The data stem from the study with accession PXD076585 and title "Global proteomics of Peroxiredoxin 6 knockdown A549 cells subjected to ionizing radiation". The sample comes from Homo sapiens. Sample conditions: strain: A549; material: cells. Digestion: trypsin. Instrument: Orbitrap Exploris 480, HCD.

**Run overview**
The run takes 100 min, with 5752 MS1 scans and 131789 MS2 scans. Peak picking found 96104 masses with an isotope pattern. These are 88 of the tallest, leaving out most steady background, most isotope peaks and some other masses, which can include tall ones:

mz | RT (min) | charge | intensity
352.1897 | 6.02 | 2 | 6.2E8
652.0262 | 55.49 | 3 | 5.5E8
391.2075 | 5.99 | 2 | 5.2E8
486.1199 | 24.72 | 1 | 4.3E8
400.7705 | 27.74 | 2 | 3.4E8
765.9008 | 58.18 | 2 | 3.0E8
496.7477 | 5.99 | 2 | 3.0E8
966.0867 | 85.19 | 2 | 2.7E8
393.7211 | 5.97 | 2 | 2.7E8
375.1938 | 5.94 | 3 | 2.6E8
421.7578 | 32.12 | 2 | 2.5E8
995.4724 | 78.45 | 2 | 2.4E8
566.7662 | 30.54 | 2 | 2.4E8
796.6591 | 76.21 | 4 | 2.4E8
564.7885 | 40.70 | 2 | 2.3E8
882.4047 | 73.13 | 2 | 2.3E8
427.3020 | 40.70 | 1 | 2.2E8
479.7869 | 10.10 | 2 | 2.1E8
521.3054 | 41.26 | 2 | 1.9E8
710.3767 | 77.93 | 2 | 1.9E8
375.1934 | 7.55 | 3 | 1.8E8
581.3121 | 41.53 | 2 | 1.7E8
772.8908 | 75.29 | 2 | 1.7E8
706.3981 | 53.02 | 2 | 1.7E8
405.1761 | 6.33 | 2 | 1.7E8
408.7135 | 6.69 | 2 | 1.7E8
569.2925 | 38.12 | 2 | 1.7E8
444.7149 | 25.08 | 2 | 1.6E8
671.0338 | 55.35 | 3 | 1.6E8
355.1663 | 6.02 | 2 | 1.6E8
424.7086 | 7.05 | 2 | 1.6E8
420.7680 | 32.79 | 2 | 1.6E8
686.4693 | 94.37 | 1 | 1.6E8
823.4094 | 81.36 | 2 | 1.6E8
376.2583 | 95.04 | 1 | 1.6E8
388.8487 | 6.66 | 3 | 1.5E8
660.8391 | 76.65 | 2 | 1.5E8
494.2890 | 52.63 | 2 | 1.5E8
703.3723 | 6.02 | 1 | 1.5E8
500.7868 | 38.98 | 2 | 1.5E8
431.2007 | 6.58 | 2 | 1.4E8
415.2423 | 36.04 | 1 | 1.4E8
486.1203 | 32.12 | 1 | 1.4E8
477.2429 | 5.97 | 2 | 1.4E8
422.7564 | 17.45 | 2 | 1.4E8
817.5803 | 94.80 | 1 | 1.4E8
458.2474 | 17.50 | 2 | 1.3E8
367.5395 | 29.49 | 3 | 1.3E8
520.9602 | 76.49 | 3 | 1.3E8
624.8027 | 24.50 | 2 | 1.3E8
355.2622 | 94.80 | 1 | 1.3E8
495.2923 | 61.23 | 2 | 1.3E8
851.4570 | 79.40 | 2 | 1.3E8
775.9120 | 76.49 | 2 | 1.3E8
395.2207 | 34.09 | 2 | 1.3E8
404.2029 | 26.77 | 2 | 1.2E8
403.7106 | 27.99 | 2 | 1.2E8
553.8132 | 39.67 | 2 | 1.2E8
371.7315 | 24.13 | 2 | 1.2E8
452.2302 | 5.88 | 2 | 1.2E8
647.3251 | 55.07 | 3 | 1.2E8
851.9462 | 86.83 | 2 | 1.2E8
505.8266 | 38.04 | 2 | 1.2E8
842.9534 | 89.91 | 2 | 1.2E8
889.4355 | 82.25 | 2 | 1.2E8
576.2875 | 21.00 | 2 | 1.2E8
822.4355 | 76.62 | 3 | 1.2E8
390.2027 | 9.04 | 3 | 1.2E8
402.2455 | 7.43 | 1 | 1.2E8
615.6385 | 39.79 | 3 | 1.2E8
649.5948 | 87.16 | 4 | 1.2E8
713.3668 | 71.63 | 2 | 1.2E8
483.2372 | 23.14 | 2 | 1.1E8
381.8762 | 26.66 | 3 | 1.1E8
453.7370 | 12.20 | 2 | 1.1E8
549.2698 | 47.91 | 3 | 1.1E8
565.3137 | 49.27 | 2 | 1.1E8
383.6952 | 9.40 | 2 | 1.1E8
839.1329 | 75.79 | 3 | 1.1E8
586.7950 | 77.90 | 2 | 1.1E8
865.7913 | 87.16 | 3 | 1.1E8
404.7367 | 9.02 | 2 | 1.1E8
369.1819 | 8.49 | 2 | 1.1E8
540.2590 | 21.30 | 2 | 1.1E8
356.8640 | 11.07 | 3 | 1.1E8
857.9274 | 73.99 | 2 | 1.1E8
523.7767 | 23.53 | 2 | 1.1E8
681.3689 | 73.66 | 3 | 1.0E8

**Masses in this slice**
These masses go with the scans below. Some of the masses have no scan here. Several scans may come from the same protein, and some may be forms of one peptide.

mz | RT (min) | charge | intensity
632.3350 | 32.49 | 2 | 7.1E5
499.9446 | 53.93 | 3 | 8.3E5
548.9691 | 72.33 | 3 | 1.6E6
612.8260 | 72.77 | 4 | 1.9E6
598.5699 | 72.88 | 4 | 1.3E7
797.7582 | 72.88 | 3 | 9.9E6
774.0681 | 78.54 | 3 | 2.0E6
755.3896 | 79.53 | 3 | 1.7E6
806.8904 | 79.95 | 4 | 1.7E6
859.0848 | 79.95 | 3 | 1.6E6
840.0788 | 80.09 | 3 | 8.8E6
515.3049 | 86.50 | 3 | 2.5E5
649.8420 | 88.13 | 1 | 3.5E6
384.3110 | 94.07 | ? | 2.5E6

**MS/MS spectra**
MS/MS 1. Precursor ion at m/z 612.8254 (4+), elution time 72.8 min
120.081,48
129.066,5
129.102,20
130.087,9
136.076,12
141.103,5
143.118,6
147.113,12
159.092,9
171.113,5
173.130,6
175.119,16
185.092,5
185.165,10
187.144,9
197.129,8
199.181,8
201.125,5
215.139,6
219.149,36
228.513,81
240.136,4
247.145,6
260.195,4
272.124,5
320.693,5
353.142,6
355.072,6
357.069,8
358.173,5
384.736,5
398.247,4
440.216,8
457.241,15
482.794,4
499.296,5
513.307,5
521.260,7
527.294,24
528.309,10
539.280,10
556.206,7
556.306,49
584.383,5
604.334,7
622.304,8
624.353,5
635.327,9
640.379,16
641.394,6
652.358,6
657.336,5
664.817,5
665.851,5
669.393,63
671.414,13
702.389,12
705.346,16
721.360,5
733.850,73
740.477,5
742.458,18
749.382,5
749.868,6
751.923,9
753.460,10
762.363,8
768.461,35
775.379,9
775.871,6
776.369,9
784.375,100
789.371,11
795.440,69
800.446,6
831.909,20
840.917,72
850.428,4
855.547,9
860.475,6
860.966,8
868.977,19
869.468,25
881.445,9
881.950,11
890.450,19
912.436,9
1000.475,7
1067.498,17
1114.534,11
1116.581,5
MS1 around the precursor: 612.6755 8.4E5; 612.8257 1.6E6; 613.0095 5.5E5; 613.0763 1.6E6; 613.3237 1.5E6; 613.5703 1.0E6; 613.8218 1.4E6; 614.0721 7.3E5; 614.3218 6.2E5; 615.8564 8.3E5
Candidates:
1) KGD(+57.02)VVIVLTGWRPGSGFTNTMR (confidence 0.60)
2) K(+57.02)GDVVIVLTGWRPGSGFTNTMR (confidence 0.10)
Too few site-determining ions to place the modification firmly.
From: Pyruvate kinase PKM (PKM, P14618), if the peptide is right
Identified fragments for the first candidate: 120.081 -> F immonium | 159.092 -> W immonium | 175.119 -> y1 | 187.144 -> int(LT-CO) | 197.129 -> int(LT-H2O) | 215.139 -> int(LT) | 272.124 -> int(D(+57.02)V) | 358.173 -> b3 | 384.736 -> b7++ | 440.216 -> b4-NH3 | 457.241 -> b4 | 482.794 -> b9-H2O++ | 539.280 -> b5-NH3 | 556.306 -> b5 | 622.304 -> y5 | 641.394 -> a6 | 652.358 -> b6-NH3 | 669.393 -> b6 | 705.346 -> y12++ | 733.850 -> y13++ | 768.461 -> b7 | 775.379 -> y14-H2O++ | 775.871 -> y14-NH3++ | 776.369 -> y14-NH3++ isotope | 784.375 -> y14++ | 831.909 -> y15-H2O++ | 840.917 -> y15++ | 881.445 -> y16-H2O++ | 881.950 -> y16-NH3++ | 890.450 -> y16++ | 1067.498 -> y10

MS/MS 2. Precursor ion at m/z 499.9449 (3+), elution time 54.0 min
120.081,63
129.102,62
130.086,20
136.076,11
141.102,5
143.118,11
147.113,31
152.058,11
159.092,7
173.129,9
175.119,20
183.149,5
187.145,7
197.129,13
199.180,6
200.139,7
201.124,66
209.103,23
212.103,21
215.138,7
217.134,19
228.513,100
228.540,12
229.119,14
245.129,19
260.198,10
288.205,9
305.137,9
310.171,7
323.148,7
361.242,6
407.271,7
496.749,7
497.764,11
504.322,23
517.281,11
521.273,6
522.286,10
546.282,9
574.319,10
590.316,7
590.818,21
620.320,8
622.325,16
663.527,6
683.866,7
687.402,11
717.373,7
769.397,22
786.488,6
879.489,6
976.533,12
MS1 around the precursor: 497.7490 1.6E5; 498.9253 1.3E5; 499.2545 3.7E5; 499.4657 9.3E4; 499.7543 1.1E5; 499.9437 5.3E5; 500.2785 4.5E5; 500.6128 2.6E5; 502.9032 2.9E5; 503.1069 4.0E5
Candidates:
1) HANAKPFEVPFLK (confidence 0.99)
From: ADP-sugar pyrophosphatase (NUDT5, Q9UKK9)
Identified fragments: 120.081 -> F immonium | 129.102 -> y1-H2O | 130.086 -> y1-NH3 | 147.113 -> y1 | 209.103 -> b2 | 260.198 -> y2 | 305.137 -> b3-H2O | 310.171 -> b6++ | 323.148 -> b3 | 407.271 -> y3 | 497.764 -> b9++ | 504.322 -> y4 | 522.286 -> b5 | 546.282 -> b10++ | 879.489 -> y7 | 976.533 -> y8

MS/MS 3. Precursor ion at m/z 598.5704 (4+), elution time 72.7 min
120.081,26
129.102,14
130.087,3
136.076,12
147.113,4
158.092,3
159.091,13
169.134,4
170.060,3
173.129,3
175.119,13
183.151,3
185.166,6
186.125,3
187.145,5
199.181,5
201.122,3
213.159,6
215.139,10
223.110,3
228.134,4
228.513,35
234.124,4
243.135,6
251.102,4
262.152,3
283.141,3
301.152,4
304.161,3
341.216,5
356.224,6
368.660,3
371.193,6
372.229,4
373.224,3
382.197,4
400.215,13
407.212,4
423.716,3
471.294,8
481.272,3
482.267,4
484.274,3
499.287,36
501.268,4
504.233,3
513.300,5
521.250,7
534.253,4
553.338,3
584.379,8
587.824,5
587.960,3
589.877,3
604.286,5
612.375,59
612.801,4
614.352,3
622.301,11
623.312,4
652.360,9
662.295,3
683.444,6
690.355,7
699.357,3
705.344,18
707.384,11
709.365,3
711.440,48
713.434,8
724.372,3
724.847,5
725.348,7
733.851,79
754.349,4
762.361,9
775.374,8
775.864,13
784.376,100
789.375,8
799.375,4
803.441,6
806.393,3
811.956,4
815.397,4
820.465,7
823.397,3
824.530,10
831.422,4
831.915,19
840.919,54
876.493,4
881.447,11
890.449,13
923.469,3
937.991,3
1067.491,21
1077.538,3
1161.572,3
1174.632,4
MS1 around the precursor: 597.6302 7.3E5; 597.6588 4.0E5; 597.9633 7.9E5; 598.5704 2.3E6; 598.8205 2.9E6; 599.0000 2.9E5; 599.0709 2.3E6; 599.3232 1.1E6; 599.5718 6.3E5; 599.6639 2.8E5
Candidates:
1) KGDVVIVLTGWRPGSGFTNTMR (confidence 0.99)
From: Pyruvate kinase PKM (PKM, P14618)
Identified fragments: 120.081 -> F immonium | 158.092 -> y1-NH3 | 159.091 -> W immonium | 175.119 -> y1 | 185.166 -> int(VI-CO) | 186.125 -> b2 | 187.145 -> int(LT-CO) | 213.159 -> int(VI) | 215.139 -> int(LT) | 283.141 -> b3-H2O | 301.152 -> b3 | 356.224 -> b7++ | 371.193 -> int(GDVV) | 400.215 -> b4 | 407.212 -> y3 | 471.294 -> a5 | 481.272 -> b5-H2O | 482.267 -> b5-NH3 | 499.287 -> b5 | 504.233 -> y4-NH3 | 521.250 -> y4 | 534.253 -> y10++ | 584.379 -> a6 | 604.286 -> y5-H2O | 612.375 -> b6 | 622.301 -> y5 | 683.444 -> a7 | 705.344 -> y12++ | 711.440 -> b7 | 724.847 -> y13-H2O++ | 725.348 -> y13-NH3++ | 733.851 -> y13++ | 775.374 -> y14-H2O++ | 775.864 -> y14-NH3++ | 784.376 -> y14++ | 803.441 -> b16-NH3++ | 811.956 -> b16++ | 824.530 -> b8 | 831.915 -> y15-H2O++ | 840.919 -> y15++ | 876.493 -> b17-H2O++ | 881.447 -> y16-H2O++ | 890.449 -> y16++ | 937.991 -> y17-H2O++ | 1067.491 -> y10

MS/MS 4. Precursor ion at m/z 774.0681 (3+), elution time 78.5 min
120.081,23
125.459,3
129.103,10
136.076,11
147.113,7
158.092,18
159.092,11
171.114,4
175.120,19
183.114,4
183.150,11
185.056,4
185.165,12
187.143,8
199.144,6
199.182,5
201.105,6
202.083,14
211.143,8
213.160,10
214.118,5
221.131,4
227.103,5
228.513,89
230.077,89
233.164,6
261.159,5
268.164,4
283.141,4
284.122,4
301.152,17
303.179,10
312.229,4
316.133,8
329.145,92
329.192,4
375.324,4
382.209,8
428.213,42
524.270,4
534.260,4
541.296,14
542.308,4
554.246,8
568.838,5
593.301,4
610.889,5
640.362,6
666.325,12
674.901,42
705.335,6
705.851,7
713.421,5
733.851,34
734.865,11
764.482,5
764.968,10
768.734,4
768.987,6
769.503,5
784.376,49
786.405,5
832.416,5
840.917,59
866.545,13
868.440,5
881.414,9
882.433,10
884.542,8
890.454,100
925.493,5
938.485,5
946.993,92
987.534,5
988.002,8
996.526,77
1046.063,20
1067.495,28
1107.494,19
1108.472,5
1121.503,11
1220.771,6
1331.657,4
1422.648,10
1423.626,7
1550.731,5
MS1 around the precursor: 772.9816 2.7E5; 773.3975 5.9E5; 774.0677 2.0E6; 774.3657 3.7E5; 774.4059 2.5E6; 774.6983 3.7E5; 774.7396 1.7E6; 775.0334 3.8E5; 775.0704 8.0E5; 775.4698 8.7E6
Candidates:
1) GD(+57.02)VVIVLTGWRPGSGFTNTMR (confidence 0.45)
2) (+57.02)-GDVVIVLTGWRPGSGFTNTMR (confidence 0.30)
Too few site-determining ions to place the modification firmly.
From: Pyruvate kinase PKM (PKM, P14618), if the peptide is right
Identified fragments for the first candidate: 120.081 -> F immonium | 158.092 -> y1-NH3 | 159.092 -> W immonium | 175.120 -> y1 | 185.165 -> int(VI-CO) | 199.144 -> int(VV) | 202.083 -> a2 | 213.160 -> int(VI) | 230.077 -> b2 | 301.152 -> a3 | 312.229 -> int(VVI) | 329.145 -> b3 | 428.213 -> b4 | 541.296 -> b5 | 640.362 -> b6 | 705.335 -> y12++ | 733.851 -> y13++ | 784.376 -> y14++ | 840.917 -> y15++ | 890.454 -> y16++ | 938.485 -> y17-NH3++ | 946.993 -> y17++ | 996.526 -> y18++ | 1046.063 -> y19++ | 1067.495 -> y10

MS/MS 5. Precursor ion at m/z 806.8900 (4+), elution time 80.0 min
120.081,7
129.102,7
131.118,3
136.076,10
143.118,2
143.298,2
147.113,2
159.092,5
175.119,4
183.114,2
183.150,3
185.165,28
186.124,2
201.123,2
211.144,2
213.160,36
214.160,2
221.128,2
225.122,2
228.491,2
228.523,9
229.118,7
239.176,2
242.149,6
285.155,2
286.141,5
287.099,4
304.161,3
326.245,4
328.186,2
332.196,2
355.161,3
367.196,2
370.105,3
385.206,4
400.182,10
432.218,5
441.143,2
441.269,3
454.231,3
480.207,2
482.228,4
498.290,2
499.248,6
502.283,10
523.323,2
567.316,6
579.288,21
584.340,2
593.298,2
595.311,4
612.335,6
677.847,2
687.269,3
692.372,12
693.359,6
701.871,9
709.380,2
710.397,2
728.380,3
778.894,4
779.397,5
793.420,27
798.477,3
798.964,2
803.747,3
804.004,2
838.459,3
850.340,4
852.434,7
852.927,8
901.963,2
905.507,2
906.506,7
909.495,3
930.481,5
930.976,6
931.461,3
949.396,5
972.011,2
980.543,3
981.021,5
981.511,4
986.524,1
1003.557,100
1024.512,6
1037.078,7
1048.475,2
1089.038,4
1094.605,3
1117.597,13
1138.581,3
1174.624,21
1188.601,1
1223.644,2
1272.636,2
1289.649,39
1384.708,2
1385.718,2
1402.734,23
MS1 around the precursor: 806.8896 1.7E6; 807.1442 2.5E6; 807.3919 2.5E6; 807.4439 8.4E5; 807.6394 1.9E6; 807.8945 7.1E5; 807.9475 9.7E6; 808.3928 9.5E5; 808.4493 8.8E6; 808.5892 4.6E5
Candidates:
1) WGDAGAEYVVESTGVFTTMEK(+57.02)AGAHLQGGAK (confidence 0.85)
From: Glyceraldehyde-3-phosphate dehydrogenase (GAPDH, P04406)
Identified fragments: 120.081 -> F immonium | 129.102 -> y1-H2O | 136.076 -> Y immonium | 147.113 -> y1 | 159.092 -> W immonium | 201.123 -> y2-NH3 | 332.196 -> y4 | 612.335 -> y12++ | 677.847 -> y13++ | 687.269 -> b7 | 693.359 -> y7-NH3 | 710.397 -> y7 | 728.380 -> y14++ | 778.894 -> y15++ | 779.397 -> y15++ isotope | 838.459 -> y9 | 850.340 -> b8 | 852.434 -> y16++ | 901.963 -> y17++ | 909.495 -> y10 | 930.481 -> y18++ | 930.976 -> y18++ isotope | 949.396 -> b9 | 972.011 -> y19-H2O++ | 1024.512 -> y20++ | 1048.475 -> b10 | 1089.038 -> y21++ | 1094.605 -> y11 | 1138.581 -> y22++ | 1223.644 -> y12

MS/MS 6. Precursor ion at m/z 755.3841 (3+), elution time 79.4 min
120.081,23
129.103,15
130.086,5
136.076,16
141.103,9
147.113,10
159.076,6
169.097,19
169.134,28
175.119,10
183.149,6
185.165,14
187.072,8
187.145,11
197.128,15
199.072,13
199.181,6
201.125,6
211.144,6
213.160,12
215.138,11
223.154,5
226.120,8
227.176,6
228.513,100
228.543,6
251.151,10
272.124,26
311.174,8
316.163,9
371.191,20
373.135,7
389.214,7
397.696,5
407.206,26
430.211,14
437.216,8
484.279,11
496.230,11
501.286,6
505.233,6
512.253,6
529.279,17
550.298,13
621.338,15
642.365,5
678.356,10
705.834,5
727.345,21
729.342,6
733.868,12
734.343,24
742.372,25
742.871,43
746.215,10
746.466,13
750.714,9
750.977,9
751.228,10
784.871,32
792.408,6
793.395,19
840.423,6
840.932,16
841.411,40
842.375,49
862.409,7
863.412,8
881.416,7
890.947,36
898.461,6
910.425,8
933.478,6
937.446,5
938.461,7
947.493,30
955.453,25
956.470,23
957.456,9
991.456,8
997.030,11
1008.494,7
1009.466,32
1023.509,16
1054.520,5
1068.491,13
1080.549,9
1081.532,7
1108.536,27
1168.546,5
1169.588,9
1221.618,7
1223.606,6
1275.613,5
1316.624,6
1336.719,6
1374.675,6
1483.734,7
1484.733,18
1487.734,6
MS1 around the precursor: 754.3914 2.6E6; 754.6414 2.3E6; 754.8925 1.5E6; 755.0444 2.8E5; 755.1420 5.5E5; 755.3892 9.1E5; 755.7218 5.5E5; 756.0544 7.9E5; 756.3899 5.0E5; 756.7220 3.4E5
Candidates:
1) GDVVIVLTGWRPGSGFTN(+0.98)TMR (confidence 0.95)
From: Pyruvate kinase PKM (PKM, P14618)
Identified fragments: 120.081 -> F immonium | 175.119 -> y1 | 272.124 -> b3 | 371.191 -> b4 | 407.206 -> y3 | 484.279 -> b5 | 705.834 -> y12++ | 734.343 -> y13++ | 784.871 -> y14++ | 841.411 -> y15++ | 890.947 -> y16++ | 947.493 -> y17++ | 997.030 -> y18++ | 1068.491 -> y10

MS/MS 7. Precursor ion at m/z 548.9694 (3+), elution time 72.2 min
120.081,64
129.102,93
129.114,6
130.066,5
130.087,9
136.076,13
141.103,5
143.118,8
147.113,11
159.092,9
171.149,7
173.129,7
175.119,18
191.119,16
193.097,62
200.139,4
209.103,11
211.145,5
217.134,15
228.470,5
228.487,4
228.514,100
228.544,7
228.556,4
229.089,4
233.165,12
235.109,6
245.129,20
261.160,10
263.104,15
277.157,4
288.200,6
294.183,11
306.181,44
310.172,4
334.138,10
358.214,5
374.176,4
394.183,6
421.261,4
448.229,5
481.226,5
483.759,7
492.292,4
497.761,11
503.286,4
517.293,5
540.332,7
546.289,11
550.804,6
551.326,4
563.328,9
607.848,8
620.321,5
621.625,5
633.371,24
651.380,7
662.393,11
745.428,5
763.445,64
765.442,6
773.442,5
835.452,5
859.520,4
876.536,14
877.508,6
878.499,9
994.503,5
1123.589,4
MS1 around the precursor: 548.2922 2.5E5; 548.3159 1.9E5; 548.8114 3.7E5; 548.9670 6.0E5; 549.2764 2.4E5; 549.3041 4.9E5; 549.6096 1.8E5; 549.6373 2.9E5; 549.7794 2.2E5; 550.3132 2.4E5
Against scan 2, the neutral mass is about 147.07 Da heavier. Shared peaks include that scan's b2, b6++, b9++ and b10++. Moved by the same mass: that scan's y1 to 294.183 (y2 here), y4 to 651.380 (y5 here).
Candidates:
1) HANAKPFEVPFLKF (confidence 0.98)
From: ADP-sugar pyrophosphatase (NUDT5, Q9UKK9)
Identified fragments: 120.081 -> F immonium | 209.103 -> b2 | 277.157 -> y2-NH3 | 294.183 -> y2 | 310.172 -> b6++ | 394.183 -> b4 | 448.229 -> b8++ | 497.761 -> b9++ | 503.286 -> y13+++ | 546.289 -> b10++ | 651.380 -> y5 | 745.428 -> y13-H2O++ | 994.503 -> b9

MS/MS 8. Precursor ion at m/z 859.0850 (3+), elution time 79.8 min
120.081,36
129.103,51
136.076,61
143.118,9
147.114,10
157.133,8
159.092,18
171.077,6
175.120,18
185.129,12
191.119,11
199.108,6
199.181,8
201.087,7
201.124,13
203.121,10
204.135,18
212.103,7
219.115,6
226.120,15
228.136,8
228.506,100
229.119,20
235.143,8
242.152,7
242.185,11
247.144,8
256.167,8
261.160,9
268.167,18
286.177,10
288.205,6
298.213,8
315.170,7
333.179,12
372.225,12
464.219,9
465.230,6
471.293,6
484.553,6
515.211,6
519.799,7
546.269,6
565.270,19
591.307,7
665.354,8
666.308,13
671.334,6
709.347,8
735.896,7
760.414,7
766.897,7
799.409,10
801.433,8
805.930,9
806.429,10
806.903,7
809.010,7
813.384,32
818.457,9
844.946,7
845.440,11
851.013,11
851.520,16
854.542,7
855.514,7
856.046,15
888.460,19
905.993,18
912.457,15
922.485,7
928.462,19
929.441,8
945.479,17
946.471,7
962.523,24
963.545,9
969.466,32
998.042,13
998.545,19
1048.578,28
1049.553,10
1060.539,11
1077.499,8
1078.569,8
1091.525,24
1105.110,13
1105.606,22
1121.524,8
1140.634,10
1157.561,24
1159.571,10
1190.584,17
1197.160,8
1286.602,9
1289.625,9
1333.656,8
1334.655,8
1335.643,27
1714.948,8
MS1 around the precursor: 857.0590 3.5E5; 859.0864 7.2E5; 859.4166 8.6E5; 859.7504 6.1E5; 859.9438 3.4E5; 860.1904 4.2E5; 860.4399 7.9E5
Candidates:
1) IKWGDAGAEYVVESTGVFTTME(+57.02)K (confidence 0.70)
2) IKWGDAGAEYVVESTGVFTTMEK(+57.02) (confidence 0.05)
Too few site-determining ions to place the modification firmly.
From: Glyceraldehyde-3-phosphate dehydrogenase (GAPDH, P04406), if the peptide is right
Identified fragments for the first candidate: 120.081 -> F immonium | 129.103 -> y1-H2O | 136.076 -> Y immonium | 147.114 -> y1 | 159.092 -> W immonium | 242.185 -> b2 | 315.170 -> y2-H2O | 333.179 -> y2 | 464.219 -> y3 | 546.269 -> b10++ | 565.270 -> y4 | 666.308 -> y5 | 799.409 -> b8 | 813.384 -> y6 | 912.457 -> y7 | 928.462 -> b9 | 946.471 -> b18-H2O++ | 969.466 -> y8 | 1091.525 -> b10 | 1157.561 -> y10 | 1190.584 -> b11 | 1286.602 -> y11

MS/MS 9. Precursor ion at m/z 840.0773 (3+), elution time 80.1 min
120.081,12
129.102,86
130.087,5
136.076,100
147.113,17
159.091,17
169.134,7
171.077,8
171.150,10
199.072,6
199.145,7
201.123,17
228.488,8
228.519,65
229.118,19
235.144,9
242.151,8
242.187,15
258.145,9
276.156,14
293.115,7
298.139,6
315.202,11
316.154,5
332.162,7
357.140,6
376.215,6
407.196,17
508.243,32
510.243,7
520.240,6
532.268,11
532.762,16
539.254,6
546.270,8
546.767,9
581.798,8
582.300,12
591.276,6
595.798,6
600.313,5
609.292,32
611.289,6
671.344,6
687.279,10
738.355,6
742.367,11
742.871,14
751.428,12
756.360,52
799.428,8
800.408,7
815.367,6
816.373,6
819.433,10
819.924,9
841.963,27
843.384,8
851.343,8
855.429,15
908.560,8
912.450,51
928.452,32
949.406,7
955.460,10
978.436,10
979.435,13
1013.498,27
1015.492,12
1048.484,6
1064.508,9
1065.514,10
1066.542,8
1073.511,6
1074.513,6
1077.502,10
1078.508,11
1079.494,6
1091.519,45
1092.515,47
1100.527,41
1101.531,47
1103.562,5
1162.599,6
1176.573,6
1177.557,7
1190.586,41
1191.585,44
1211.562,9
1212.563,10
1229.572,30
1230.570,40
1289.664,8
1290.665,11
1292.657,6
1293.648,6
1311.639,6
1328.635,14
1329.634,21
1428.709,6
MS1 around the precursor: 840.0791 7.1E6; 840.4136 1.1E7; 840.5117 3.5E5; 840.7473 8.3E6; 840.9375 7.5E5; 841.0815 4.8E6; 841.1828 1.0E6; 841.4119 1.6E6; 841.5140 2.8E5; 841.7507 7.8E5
Candidates:
1) IKWGDAGAEYVVESTGVFTTMEK (confidence 0.99)
From: Glyceraldehyde-3-phosphate dehydrogenase (GAPDH, P04406)
Identified fragments: 120.081 -> F immonium | 129.102 -> y1-H2O | 130.087 -> y1-NH3 | 136.076 -> Y immonium | 147.113 -> y1 | 159.091 -> W immonium | 171.150 -> int(VV-CO) | 199.145 -> int(VV) | 201.123 -> int(VE-CO) | 229.118 -> int(VE) | 242.187 -> b2 | 258.145 -> y2-H2O | 276.156 -> y2 | 293.115 -> int(EY) | 407.196 -> y3 | 508.243 -> y4 | 582.300 -> b5-H2O | 591.276 -> y5-H2O | 595.798 -> b11++ | 600.313 -> b5 | 609.292 -> y5 | 738.355 -> y6-H2O | 756.360 -> y6 | 855.429 -> y7 | 912.450 -> y8 | 928.452 -> b9 | 1013.498 -> y9 | 1073.511 -> b10-H2O | 1074.513 -> b10-H2O isotope | 1091.519 -> b10 | 1092.515 -> b10 isotope | 1100.527 -> y10 | 1101.531 -> y10 isotope | 1177.557 -> b22-H2O++ | 1190.586 -> b11 | 1191.585 -> b11 isotope | 1211.562 -> y11-H2O | 1212.563 -> y11-H2O isotope | 1229.572 -> y11 | 1230.570 -> y11 isotope | 1289.664 -> b12 | 1290.665 -> b12 isotope | 1328.635 -> y12 | 1329.634 -> y12 isotope

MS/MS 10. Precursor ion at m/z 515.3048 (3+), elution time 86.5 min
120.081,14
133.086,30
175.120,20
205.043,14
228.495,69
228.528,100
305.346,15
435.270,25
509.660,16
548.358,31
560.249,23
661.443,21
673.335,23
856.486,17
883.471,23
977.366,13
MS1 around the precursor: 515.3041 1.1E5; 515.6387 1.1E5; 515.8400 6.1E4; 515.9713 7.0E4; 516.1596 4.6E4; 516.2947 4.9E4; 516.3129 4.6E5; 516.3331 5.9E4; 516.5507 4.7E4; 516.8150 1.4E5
Candidates: no confident match

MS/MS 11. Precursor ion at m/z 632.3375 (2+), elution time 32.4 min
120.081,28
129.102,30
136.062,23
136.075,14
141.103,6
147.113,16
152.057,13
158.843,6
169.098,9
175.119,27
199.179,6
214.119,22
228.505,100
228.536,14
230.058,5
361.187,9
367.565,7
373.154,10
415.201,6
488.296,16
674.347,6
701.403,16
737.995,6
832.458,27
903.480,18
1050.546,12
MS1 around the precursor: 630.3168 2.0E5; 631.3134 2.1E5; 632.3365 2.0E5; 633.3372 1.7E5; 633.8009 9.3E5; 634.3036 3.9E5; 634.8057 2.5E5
Candidates:
1) VNFAMNVGK(+57.02)AR (confidence 0.70)
From: Pyruvate kinase PKM (PKM, P14618), if the peptide is right
Identified fragments: 120.081 -> F immonium | 175.119 -> y1 | 214.119 -> b2 | 361.187 -> b3 | 415.201 -> b4-NH3 | 488.296 -> y4 | 701.403 -> y6 | 832.458 -> y7 | 903.480 -> y8 | 1050.546 -> y9

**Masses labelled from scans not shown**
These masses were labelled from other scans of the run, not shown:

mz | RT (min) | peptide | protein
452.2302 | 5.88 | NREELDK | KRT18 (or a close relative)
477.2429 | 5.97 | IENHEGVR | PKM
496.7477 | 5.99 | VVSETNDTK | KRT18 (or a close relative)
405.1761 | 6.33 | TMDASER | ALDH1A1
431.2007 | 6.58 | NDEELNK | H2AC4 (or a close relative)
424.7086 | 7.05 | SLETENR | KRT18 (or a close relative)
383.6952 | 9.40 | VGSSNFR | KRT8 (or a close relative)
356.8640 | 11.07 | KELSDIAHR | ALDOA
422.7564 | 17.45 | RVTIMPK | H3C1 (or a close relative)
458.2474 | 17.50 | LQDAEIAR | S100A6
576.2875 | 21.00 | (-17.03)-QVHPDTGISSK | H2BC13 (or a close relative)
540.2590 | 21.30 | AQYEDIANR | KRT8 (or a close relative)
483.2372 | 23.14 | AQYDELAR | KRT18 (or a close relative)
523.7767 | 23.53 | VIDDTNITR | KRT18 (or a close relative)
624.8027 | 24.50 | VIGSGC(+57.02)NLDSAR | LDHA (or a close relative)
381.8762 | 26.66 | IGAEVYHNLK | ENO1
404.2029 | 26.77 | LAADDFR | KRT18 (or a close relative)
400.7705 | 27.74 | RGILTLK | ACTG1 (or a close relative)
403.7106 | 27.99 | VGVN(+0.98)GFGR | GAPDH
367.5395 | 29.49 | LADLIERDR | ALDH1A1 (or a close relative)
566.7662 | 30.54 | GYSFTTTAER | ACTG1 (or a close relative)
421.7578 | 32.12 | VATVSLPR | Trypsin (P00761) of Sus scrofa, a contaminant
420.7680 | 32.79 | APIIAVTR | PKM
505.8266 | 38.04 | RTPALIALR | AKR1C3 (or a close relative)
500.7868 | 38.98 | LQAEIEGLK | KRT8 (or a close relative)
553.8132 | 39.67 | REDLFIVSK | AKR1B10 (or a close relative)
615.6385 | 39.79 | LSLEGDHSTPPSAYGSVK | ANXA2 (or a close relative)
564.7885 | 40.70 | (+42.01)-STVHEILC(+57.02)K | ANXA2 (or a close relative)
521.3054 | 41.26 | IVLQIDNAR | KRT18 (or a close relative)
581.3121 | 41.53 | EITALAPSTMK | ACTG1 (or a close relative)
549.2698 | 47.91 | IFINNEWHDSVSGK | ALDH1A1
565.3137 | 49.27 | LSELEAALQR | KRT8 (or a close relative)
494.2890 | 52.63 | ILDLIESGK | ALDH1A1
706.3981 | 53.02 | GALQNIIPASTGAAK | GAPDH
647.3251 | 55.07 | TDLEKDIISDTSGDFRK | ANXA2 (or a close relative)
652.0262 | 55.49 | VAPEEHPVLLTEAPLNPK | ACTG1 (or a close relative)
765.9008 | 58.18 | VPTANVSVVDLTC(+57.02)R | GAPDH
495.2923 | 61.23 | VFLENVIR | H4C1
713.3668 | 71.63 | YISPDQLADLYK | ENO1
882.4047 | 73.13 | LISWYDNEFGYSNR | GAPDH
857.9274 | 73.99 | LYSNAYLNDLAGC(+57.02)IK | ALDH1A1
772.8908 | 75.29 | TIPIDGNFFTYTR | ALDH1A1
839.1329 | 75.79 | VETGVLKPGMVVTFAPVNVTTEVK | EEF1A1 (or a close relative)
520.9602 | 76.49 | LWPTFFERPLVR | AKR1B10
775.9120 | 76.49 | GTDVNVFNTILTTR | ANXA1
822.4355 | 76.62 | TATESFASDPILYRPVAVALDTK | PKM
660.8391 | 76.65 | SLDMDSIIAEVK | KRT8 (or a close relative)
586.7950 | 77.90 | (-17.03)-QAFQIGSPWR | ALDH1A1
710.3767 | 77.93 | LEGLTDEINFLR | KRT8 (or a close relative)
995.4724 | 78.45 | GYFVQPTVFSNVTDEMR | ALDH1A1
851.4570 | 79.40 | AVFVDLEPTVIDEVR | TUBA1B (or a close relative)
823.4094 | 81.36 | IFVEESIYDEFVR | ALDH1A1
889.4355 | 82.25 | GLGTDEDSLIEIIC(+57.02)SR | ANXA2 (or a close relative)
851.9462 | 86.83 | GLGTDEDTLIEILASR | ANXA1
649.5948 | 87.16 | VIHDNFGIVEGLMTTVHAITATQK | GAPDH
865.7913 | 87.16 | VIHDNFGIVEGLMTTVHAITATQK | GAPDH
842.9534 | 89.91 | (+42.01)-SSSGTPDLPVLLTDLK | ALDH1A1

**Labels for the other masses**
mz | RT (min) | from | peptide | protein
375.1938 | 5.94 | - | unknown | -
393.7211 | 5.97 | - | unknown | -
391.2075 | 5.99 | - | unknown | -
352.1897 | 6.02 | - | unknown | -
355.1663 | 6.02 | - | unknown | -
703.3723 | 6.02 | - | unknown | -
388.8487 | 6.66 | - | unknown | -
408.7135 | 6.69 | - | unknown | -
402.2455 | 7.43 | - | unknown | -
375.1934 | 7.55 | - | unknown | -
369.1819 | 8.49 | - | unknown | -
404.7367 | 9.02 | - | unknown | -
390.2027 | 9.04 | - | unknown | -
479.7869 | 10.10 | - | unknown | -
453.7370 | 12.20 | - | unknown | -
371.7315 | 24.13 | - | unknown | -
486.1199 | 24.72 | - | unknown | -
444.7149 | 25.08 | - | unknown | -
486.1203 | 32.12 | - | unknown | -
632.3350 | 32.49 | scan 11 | VNFAMNVGK(+57.02)AR (uncertain) | PKM, if the peptide is right
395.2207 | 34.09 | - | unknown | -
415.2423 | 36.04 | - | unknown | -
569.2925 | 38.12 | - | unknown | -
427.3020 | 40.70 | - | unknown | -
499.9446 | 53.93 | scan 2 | HANAKPFEVPFLK | NUDT5
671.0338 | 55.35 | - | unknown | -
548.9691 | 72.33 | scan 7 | HANAKPFEVPFLKF | NUDT5
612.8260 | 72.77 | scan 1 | KGD(+57.02)VVIVLTGWRPGSGFTNTMR (uncertain) | PKM, if the peptide is right
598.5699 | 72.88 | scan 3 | KGDVVIVLTGWRPGSGFTNTMR | PKM
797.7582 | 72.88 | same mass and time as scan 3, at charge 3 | KGDVVIVLTGWRPGSGFTNTMR | PKM
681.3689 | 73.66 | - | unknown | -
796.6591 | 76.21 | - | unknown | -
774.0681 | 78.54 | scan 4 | GD(+57.02)VVIVLTGWRPGSGFTNTMR (only a guess) | PKM, if the peptide is right
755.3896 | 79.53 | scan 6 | GDVVIVLTGWRPGSGFTN(+0.98)TMR | PKM
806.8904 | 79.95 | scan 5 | WGDAGAEYVVESTGVFTTMEK(+57.02)AGAHLQGGAK | GAPDH
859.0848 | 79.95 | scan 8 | IKWGDAGAEYVVESTGVFTTME(+57.02)K (uncertain) | GAPDH, if the peptide is right
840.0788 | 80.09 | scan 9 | IKWGDAGAEYVVESTGVFTTMEK | GAPDH
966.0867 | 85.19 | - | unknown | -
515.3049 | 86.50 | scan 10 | unknown | -
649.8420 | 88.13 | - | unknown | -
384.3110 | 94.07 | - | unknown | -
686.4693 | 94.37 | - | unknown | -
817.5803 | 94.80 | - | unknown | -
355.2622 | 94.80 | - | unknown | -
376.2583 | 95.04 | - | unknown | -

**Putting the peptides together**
- Scans 2 and 7: 2 peptides of ADP-sugar pyrophosphatase (NUDT5, Q9UKK9). These scans cover residues 206-219 of its 219 residues.
- Scans 3 and 6: 2 peptides of Pyruvate kinase PKM (PKM, P14618). These scans cover residues 505-526 of its 531 residues. Scans 1, 4 and 11 may belong here too.
- Scans 5 and 9: 2 peptides of Glyceraldehyde-3-phosphate dehydrogenase (GAPDH, P04406). These scans cover residues 85-117 of its 335 residues. Scan 8 may belong here too.